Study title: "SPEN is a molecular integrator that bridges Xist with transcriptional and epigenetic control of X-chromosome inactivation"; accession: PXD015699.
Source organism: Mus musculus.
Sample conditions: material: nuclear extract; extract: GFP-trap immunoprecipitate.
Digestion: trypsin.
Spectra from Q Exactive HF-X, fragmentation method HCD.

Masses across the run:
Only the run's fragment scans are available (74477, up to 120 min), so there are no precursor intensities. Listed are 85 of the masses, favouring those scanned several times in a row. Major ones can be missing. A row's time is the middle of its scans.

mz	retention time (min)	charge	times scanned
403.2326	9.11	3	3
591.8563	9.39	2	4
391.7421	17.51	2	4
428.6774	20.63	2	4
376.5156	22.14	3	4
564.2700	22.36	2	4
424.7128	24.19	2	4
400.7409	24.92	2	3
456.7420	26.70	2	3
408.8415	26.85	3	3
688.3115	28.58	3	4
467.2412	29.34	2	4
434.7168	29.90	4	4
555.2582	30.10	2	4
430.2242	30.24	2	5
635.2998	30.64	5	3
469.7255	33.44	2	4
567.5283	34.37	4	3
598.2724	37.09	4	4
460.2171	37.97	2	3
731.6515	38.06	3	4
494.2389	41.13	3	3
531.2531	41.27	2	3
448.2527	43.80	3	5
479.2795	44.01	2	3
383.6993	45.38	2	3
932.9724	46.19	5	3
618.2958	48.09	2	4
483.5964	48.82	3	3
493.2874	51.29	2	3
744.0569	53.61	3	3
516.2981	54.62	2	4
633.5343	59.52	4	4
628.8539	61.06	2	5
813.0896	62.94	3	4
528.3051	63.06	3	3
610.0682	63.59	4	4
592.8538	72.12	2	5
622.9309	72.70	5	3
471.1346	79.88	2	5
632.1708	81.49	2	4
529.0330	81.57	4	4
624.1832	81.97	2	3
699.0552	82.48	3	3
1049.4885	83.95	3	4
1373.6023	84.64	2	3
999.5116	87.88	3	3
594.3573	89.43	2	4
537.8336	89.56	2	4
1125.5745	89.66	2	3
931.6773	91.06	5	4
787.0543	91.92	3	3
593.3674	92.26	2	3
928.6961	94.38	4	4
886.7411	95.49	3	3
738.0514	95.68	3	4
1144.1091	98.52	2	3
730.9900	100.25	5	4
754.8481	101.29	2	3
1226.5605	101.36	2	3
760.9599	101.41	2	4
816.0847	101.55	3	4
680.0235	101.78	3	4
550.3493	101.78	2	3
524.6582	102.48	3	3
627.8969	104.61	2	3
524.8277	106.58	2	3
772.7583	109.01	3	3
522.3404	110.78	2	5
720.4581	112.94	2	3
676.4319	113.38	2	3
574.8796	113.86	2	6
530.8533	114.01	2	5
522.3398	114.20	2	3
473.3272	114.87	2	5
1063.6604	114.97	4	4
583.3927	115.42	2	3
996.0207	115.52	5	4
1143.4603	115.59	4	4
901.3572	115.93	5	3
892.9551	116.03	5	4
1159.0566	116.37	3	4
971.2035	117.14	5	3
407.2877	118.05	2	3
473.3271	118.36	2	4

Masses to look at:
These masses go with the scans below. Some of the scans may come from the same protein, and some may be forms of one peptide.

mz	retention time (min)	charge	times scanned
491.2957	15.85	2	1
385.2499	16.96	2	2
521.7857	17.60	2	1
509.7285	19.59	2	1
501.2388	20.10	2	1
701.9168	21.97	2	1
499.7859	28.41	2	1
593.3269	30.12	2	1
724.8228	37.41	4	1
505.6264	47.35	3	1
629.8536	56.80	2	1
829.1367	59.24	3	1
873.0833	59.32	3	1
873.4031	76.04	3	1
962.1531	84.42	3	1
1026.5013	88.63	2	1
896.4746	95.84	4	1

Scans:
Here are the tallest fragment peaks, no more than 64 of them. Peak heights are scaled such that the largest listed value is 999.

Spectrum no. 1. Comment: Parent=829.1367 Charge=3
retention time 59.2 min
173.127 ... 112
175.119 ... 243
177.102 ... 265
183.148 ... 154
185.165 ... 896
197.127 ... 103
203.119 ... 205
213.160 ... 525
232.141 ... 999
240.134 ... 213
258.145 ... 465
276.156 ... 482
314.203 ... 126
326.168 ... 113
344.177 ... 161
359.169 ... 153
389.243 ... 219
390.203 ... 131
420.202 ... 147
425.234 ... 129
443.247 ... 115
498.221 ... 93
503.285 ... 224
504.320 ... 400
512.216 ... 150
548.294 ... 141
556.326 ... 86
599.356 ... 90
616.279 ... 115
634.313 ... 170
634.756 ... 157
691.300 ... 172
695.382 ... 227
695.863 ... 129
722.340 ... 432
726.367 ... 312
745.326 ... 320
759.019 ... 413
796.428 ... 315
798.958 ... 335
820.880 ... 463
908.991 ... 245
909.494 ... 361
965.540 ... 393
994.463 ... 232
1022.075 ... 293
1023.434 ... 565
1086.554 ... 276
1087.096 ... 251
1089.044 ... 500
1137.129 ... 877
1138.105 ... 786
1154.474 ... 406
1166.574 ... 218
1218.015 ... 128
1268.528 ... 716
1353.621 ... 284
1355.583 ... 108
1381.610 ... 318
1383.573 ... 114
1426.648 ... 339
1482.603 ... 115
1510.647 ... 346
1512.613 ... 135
Interpretation: VLTELLEQERLKATEAIKESGK 90%
Assignments: a2 (185.17) | b2 (213.16) | b3 (314.20) | y4 (420.20) | b4-H2O (425.23) | b4 (443.25) | y5 (548.29) | b5 (556.33) | y16 2+ (908.99) | b8-NH3 (909.49) | y17 2+ (965.54) | y18 2+ (1022.08) | y20 2+ (1137.13)
Another precursor seems to contribute: MDRNVEMFMNIEK, charge 2, m/z 828.88; its peaks: y2 (276.16) | b6 (745.33) | b8 (1023.43) | b9 (1154.47) | b12 (1510.65)

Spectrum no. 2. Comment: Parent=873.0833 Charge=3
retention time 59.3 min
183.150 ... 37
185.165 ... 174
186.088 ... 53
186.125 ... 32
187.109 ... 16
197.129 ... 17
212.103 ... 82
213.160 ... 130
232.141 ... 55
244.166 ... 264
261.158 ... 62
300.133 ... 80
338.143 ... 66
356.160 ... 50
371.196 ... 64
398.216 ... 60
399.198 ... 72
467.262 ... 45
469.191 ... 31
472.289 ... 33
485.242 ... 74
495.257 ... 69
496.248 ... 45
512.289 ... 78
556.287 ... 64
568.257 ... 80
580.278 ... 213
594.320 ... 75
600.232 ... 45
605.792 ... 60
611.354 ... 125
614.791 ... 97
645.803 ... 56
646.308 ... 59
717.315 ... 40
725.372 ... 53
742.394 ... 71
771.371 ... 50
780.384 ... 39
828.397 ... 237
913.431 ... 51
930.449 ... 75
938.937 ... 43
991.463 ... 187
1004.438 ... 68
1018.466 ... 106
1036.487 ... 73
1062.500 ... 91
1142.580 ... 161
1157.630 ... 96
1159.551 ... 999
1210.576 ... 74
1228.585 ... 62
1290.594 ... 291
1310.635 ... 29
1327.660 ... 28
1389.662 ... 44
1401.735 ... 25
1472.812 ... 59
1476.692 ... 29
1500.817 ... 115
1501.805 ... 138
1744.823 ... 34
Interpretation: VLGQNVMMGPNSVMPAYGSQASHNK 99%
Assignments: a2 (185.17) | int. GQ (186.09) | int. SV (187.11) | int. PN (212.10) | b2 (213.16) | y2 (261.16) | int. GQN (300.13) | int. GPNS (356.16) | y3 (398.22) | int. GQNV (399.20) | y4 (485.24) | b5-NH3 (495.26) | b5 (512.29) | y5 (556.29) | y11 2+ (580.28) | b6-NH3 (594.32) | b6 (611.35) | y12 2+ (645.80) | y12 2+ isotope (646.31) | b7-NH3 (725.37) | b7 (742.39) | y7 (771.37) | y8 (828.40) | b9-NH3 (913.43) | b9 (930.45) | y9 (991.46) | y10 (1062.50) | y11 (1159.55) | b12-H2O (1210.58) | b12 (1228.59) | y12 (1290.59) | b13-NH3 (1310.64) | b13 (1327.66) | y13 (1389.66) | y14 (1476.69) | y17 (1744.82)

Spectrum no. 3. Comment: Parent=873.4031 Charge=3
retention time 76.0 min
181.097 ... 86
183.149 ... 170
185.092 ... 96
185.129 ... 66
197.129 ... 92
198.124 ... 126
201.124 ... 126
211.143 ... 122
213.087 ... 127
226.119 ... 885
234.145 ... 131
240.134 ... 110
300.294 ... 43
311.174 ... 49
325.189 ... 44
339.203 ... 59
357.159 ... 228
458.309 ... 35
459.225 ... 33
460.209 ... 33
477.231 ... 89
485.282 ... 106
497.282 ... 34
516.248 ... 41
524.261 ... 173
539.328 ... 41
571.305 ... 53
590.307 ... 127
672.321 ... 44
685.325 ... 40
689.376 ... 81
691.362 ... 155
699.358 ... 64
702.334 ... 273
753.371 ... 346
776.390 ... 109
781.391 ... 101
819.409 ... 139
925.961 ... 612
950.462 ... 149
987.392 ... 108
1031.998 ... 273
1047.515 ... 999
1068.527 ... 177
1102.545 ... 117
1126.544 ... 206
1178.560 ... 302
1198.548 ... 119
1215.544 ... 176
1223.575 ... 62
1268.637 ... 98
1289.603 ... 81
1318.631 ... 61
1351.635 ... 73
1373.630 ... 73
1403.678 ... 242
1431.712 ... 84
Interpretation: YTYGQSSMSPLPQMPMQTLQDSK 90%
Assignments: y2 (234.15) | int. LPQ (339.20) | int. PQM (357.16) | y4-H2O (459.23) | y4-NH3 (460.21) | y4 (477.23) | y9 2+ (524.26) | y5 (590.31) | y6 (691.36) | y12 2+ (702.33) | y7 (819.41) | y8 (950.46) | b9-H2O (987.39) | y9 (1047.52) | y10 (1178.56) | b11 (1215.54) | y11-NH3 (1289.60) | y12 (1403.68)

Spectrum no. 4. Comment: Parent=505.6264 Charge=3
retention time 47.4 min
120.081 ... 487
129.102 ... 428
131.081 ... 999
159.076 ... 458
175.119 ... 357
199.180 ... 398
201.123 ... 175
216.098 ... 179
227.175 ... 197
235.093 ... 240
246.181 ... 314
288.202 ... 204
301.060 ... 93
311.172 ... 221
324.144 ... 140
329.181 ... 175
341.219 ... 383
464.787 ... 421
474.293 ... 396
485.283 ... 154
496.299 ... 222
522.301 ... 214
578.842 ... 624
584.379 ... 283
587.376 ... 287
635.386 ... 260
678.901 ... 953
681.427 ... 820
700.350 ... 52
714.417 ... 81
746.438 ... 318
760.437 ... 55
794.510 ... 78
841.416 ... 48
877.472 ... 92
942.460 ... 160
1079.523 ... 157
Interpretation: SASILDKEINRLR 99%
Assignments: a2 (131.08) | b2 (159.08) | y1 (175.12) | int. IL-CO (199.18) | int. SI (201.12) | int. IL (227.18) | y2 (288.20) | y7 2+ (464.79) | y8 2+ (522.30) | y9 2+ (578.84) | y10 2+ (635.39) | y11 2+ (678.90) | y12 2+ (714.42)
Another precursor seems to contribute: QSLPPGLAVK, charge 2, m/z 505.31; its peaks: b2 (216.10) | y2 (246.18) | b3 (329.18) | y6 (584.38) | y7 (681.43) | y8 (794.51)

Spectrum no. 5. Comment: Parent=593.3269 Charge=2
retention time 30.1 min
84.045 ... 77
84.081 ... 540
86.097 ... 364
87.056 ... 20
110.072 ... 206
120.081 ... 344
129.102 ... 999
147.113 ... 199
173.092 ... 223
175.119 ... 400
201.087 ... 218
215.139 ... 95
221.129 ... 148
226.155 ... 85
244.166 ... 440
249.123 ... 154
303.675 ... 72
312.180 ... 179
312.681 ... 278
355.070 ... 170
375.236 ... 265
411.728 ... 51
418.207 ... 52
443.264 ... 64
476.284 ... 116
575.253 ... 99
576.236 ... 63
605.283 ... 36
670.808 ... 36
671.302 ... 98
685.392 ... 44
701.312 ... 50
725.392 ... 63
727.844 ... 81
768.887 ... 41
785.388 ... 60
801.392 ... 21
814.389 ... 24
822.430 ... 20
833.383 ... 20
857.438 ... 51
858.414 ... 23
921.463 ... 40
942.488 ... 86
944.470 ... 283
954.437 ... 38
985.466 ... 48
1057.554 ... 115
Interpretation: KLSGDLEAGAPK 99%
Assignments: immonium E-H2O (84.05) | immonium K-NH3 (84.08) | immonium L/I (86.10) | y1-H2O (129.10) | y1 (147.11) | y2-H2O (226.16) | y2 (244.17) | y5 (443.26) | y7 (685.39) | y9 (857.44) | b10 (942.49) | y10 (944.47) | y11 (1057.55)

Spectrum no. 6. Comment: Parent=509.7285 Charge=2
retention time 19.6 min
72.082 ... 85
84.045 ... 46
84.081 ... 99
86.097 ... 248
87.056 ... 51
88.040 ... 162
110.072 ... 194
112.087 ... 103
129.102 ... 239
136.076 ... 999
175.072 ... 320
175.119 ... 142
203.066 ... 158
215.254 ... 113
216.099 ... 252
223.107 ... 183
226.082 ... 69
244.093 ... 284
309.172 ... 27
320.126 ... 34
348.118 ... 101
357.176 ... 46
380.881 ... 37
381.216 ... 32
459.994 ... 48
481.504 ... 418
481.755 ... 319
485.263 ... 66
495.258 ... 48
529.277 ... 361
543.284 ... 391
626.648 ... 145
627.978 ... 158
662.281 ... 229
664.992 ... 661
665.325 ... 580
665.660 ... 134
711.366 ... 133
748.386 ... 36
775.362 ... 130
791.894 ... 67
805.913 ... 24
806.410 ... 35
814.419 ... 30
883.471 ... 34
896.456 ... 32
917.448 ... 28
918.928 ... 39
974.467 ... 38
Interpretation: none found

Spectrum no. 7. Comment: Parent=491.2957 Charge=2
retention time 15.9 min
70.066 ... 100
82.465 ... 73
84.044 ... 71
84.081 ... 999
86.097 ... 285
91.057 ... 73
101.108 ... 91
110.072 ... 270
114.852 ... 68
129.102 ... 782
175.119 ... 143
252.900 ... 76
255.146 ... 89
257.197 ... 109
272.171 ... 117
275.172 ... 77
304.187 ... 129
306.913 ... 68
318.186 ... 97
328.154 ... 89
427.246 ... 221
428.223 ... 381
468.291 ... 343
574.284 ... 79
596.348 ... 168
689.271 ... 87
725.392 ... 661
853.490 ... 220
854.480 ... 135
Interpretation: KKEQPVPR 99%
Assignments: immonium P (70.07) | immonium E-H2O (84.04) | immonium K-NH3 (84.08) | a1 (101.11) | y1 (175.12) | y2-NH3 (255.15) | b2 (257.20) | y2 (272.17) | y7 2+ (427.25) | y4 (468.29) | y5 (596.35) | y6 (725.39) | y7 (853.49)

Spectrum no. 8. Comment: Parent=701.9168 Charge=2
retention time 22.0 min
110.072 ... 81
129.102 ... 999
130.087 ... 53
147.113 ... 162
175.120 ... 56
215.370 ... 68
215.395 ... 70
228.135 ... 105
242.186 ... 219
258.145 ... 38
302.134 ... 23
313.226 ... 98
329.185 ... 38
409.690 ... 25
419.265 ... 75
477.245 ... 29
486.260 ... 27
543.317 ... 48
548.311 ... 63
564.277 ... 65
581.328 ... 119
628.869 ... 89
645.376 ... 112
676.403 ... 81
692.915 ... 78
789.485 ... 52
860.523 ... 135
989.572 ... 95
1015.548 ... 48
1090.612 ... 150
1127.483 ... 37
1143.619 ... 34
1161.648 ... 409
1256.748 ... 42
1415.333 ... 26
Interpretation: LKATEAIKESGKK 99%
Assignments: y1-H2O (129.10) | y1-NH3 (130.09) | y1 (147.11) | b2 (242.19) | int. KE (258.15) | int. ATE (302.13) | b3 (313.23) | y4 (419.27) | b5 (543.32) | y5 (548.31) | y11 2+ (581.33) | b12 2+ (628.87) | y12 2+ (645.38) | y6 (676.40) | precursor-H2O 2+ (692.92) | y7 (789.49) | y8 (860.52) | y9 (989.57) | y10 (1090.61) | y11 (1161.65)

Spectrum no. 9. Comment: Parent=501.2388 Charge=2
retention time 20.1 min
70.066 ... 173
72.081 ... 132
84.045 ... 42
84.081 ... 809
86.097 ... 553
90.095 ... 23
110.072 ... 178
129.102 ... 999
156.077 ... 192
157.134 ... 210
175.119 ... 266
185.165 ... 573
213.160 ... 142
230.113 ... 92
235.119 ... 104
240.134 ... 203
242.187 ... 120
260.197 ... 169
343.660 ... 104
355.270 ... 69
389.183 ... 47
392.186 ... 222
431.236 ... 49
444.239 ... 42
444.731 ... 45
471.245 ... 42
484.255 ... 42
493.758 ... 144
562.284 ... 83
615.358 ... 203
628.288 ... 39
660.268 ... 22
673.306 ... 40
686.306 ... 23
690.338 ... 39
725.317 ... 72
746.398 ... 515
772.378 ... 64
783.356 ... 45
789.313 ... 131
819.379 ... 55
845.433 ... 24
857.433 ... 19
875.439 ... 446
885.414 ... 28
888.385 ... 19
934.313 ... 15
Interpretation: LVEDM(+15.99)ENK(+8.01) 25%
Assignments: immonium V (72.08) | immonium E-H2O (84.05) | immonium L/I (86.10) | a2 (185.17) | b2 (213.16) | y5 (660.27) | y6-CH4SO (725.32) | b7-CH4SO (783.36) | y6 (789.31) | y7 (888.39)

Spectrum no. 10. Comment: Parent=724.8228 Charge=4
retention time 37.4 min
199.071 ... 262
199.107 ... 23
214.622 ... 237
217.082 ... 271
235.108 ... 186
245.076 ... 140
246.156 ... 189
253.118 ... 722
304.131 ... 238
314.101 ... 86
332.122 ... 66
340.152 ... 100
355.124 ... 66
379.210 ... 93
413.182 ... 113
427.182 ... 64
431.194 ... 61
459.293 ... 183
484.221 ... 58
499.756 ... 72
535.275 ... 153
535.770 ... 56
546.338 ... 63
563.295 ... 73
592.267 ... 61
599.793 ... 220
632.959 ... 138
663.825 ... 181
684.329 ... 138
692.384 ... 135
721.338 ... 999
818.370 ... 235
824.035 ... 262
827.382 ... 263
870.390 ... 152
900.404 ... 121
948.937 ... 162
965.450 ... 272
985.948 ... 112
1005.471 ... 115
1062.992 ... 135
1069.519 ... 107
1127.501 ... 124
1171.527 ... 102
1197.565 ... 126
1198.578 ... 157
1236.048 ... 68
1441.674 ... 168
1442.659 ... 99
Interpretation: KQQQEREAAEQDPDKDIDESESSSF 99%
Assignments: int. ES-H2O (199.07) | int. ES (217.08) | y2-H2O (235.11) | int. DE (245.08) | y2 (253.12) | y3 (340.15) | y4 (427.18) | b8 2+ (499.76) | b9 2+ (535.28) | b10 2+ (599.79) | b16 3+ (632.96) | b11 2+ (663.83) | b12 2+ (721.34) | b14-H2O 2+ (818.37) | b21 3+ (824.04) | b14 2+ (827.38) | b16 2+ (948.94) | b17 2+ (1005.47) | b18 2+ (1062.99) | b9 (1069.52) | b19 2+ (1127.50) | b10 (1198.58) | b12 (1441.67)

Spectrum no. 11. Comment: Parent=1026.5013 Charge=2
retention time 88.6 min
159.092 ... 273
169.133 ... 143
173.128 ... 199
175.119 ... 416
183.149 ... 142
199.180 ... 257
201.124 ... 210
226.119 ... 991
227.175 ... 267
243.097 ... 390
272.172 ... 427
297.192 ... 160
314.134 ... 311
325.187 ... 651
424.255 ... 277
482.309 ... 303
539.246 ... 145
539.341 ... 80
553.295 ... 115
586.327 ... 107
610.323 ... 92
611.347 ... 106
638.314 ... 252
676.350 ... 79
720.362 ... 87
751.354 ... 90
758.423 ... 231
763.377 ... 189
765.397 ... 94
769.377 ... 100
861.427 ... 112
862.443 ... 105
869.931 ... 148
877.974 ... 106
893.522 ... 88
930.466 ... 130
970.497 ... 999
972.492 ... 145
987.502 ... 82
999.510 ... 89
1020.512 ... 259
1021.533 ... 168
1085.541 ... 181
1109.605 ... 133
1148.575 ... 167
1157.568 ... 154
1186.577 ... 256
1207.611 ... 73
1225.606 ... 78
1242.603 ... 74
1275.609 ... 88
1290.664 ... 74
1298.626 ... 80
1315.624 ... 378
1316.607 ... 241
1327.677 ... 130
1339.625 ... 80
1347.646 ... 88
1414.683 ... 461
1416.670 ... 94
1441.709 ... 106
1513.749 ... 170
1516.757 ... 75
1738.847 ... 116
Interpretation: (+42.01)-AEAPQVVETDPDFEPLPR 99%
Assignments: y1 (175.12) | int. PQ (226.12) | b2 (243.10) | y2 (272.17) | b3 (314.13) | int. PQV (325.19) | int. PQVV (424.26) | y4 (482.31) | b5 (539.25) | int. PQVVE (553.30) | a6 (610.32) | y5 (611.35) | b6 (638.31) | b7-NH3 (720.36) | y6 (758.42) | y15-NH3 2+ (861.43) | y15 2+ (869.93) | y8 (970.50) | y9 (1085.54) | y10 (1186.58) | y11 (1315.62) | y12 (1414.68) | y13 (1513.75) | y15 (1738.85)

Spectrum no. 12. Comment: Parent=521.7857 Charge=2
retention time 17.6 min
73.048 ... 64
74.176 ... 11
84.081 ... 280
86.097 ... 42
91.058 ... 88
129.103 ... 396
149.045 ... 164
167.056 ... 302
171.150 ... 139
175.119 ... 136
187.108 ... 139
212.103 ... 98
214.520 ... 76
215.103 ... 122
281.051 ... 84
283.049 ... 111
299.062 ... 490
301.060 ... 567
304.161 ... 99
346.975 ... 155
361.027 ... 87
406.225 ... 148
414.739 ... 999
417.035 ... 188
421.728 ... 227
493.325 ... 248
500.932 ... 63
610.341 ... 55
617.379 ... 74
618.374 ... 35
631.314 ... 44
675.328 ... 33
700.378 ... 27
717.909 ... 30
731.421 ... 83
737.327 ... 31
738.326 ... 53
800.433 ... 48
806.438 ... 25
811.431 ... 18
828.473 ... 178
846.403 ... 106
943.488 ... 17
Interpretation: VDPNNTVRK 98%
Assignments: immonium K-NH3 (84.08) | y1-H2O (129.10) | a2 (187.11) | b2 (215.10) | y7-NH3 2+ (406.23) | y7 2+ (414.74) | y5 (617.38) | y6 (731.42) | y7-NH3 (811.43) | y7 (828.47) | y8 (943.49)

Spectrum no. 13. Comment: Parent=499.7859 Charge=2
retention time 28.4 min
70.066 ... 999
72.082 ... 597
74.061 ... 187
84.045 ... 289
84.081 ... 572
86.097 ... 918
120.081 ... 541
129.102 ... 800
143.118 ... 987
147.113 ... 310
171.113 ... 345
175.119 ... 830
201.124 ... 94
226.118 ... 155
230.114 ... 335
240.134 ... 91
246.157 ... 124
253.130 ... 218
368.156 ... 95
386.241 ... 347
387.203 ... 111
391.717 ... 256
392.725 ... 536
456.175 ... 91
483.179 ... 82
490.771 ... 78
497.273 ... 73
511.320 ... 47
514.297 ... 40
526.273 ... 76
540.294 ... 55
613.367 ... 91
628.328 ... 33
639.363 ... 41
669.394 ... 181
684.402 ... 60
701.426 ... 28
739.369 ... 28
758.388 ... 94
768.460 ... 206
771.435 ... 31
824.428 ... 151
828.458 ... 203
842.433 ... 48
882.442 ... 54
Interpretation: GIGSAVQPAAK 99%
Assignments: immonium P (70.07) | immonium V (72.08) | immonium Q-NH3 (84.05) | immonium K-NH3 (84.08) | immonium L/I (86.10) | y1-H2O (129.10) | a2 (143.12) | y1 (147.11) | b2 (171.11) | y2-NH3 (201.12) | int. QP (226.12) | int. PAA (240.13) | y4 (386.24) | y5-NH3 (497.27) | y5 (514.30) | y6 (613.37) | y7 (684.40) | y8 (771.44) | y9 (828.46)

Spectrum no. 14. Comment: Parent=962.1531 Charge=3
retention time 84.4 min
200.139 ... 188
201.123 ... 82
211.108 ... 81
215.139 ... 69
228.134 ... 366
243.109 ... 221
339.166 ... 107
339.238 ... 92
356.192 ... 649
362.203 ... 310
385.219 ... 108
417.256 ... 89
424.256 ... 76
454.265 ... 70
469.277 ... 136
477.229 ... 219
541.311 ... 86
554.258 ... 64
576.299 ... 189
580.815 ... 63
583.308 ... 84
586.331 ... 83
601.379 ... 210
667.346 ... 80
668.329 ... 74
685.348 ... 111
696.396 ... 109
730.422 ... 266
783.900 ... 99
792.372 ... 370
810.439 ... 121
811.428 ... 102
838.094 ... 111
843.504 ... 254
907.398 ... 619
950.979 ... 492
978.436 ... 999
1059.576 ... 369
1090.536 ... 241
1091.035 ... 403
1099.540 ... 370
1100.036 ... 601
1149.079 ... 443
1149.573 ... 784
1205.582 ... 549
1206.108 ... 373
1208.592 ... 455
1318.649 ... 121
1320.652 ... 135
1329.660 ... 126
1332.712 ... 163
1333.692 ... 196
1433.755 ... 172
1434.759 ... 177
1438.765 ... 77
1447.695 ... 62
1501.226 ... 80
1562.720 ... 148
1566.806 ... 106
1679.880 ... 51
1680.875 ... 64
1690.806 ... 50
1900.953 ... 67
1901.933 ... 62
Interpretation: INQLSELADPLKDELNLADSEVDSQK 99%
Assignments: a2 (200.14) | int. LS (201.12) | b2-NH3 (211.11) | b2 (228.13) | int. NQ (243.11) | b3-NH3 (339.17) | int. PLK (339.24) | b3 (356.19) | y3 (362.20) | int. DPLK (454.27) | b4 (469.28) | y4 (477.23) | y5 (576.30) | int. PLKDE (583.31) | b6-H2O (667.35) | b6-NH3 (668.33) | b6 (685.35) | int. PLKDEL (696.40) | b14 2+ (783.90) | y7 (792.37) | y8 (907.40) | y17 2+ (950.98) | y9 (978.44) | y22 2+ (1208.59) | y12 (1318.65) | y24-NH3 2+ (1320.65) | y13 (1447.70) | y14 (1562.72) | b14 (1566.81) | b15 (1679.88) | b15 isotope (1680.88) | y15 (1690.81) | y17 (1900.95)

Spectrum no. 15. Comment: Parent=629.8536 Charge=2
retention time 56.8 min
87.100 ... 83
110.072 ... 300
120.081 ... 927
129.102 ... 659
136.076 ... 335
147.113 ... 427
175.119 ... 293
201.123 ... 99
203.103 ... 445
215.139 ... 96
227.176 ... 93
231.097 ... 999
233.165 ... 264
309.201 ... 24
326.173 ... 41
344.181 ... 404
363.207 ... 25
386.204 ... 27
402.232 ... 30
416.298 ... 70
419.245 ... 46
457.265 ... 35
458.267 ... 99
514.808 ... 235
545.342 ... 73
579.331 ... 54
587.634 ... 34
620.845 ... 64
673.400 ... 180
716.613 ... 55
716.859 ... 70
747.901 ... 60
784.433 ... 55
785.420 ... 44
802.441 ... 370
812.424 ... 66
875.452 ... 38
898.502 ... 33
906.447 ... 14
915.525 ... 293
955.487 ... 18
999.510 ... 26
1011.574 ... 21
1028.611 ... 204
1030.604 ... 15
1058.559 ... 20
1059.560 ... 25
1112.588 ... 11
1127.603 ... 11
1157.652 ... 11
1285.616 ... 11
Interpretation: TELLEQERLK 99%
Assignments: y1-H2O (129.10) | y1 (147.11) | a2 (203.10) | int. LL (227.18) | b2 (231.10) | b3-H2O (326.17) | b3 (344.18) | y3 (416.30) | b4 (457.27) | y7 2+ (458.27) | y8 2+ (514.81) | y4 (545.34) | y9 2+ (579.33) | precursor-H2O 2+ (620.85) | y5 (673.40) | y6-H2O (784.43) | y6-NH3 (785.42) | y6 (802.44) | y7-NH3 (898.50) | y7 (915.53) | b8 (999.51) | y8-NH3 (1011.57) | y8 (1028.61) | b9 (1112.59) | y9 (1157.65)

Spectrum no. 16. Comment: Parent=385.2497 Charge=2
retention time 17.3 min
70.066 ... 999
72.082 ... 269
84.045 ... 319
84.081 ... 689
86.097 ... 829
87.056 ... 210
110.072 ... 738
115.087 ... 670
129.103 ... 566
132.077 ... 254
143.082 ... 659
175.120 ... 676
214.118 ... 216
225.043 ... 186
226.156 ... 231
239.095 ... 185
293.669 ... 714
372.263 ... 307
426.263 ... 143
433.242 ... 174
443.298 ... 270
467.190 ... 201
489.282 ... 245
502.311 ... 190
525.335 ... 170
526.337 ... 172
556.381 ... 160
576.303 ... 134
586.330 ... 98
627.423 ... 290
Interpretation: AAAIAPKK 95%
Assignments: immonium P (70.07) | immonium K-NH3 (84.08) | immonium L/I (86.10) | a2 (115.09) | y1-H2O (129.10) | b2 (143.08) | b3 (214.12) | int. PK (226.16) | y3 (372.26) | y4 (443.30) | y5 (556.38) | y6 (627.42)

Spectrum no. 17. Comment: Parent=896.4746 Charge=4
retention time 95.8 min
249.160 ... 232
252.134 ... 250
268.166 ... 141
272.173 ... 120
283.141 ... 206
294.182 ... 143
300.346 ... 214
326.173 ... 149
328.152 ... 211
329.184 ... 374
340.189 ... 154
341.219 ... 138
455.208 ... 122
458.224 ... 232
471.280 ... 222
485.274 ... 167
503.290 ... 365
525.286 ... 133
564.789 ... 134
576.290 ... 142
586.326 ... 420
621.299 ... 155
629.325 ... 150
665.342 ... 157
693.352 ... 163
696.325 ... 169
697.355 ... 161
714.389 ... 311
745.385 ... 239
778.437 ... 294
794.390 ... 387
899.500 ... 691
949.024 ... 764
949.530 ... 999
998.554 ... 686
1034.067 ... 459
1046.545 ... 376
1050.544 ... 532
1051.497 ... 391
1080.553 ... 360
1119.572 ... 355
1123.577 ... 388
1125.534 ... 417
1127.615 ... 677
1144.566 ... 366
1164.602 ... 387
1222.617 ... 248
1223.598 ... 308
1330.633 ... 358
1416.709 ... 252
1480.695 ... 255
Interpretation: TNLEYLKHEMAWAVVNEIEKQLNAIRDNIK 90%
Assignments: b3 (329.18) | b4 (458.22) | b9 2+ (564.79) | b5 (621.30) | b13 2+ (794.39) | y15 2+ (899.50) | y16 2+ (949.02) | y16 2+ isotope (949.53) | y17 2+ (998.55) | y18 2+ (1034.07) | b11 (1330.63)

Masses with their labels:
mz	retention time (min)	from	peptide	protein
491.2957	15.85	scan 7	KKEQPVPR	Tcof1
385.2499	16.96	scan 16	AAAIAPKK	Mcm10
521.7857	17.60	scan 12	VDPNNTVRK	Mcm10
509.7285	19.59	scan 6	unknown	-
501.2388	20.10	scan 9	LVEDM(+15.99)ENK(+8.01) (only a guess)	Capzb (or a close relative), if the peptide is right
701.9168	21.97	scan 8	LKATEAIKESGKK	Tcof1
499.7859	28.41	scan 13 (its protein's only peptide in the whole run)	GIGSAVQPAAK	Emsy (rests on one peptide)
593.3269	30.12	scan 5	KLSGDLEAGAPK	Tcof1
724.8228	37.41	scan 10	KQQQEREAAEQDPDKDIDESESSSF	Crnkl1
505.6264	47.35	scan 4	SASILDKEINRLR	Smc6
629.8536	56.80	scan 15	TELLEQERLK	Tcof1
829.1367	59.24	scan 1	VLTELLEQERLKATEAIKESGK	Tcof1
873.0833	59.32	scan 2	VLGQNVMMGPNSVMPAYGSQASHNK	Foxo1
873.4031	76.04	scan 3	YTYGQSSMSPLPQMPMQTLQDSK	Foxo1
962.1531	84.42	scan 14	INQLSELADPLKDELNLADSEVDSQK	Smc6
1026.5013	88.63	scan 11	(+42.01)-AEAPQVVETDPDFEPLPR	Foxo1
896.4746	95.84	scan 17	TNLEYLKHEMAWAVVNEIEKQLNAIRDNIK	Smc6

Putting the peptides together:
- Scans 1, 5, 7, 8 and 15: 5 peptides of Treacle protein (Tcof1, O08784). These scans cover residues 1162-1184, 1189-1200 and 1204-1211 of its 1320 residues.
- Scans 2, 3 and 11: 3 peptides of Forkhead box protein O1 (Foxo1, Q9R1E0). These scans cover residues 2-19, 421-443 and 488-512 of its 652 residues.
- Scans 4, 14 and 17: 3 peptides of Structural maintenance of chromosomes protein 6 (Smc6, Q924W5). These scans cover residues 275-304, 793-818 and 869-881 of its 1097 residues.
- Scans 12 and 16: 2 peptides of Protein MCM10 homolog (Mcm10, Q0VBD2). These scans cover residues 489-496 and 688-696 of its 885 residues.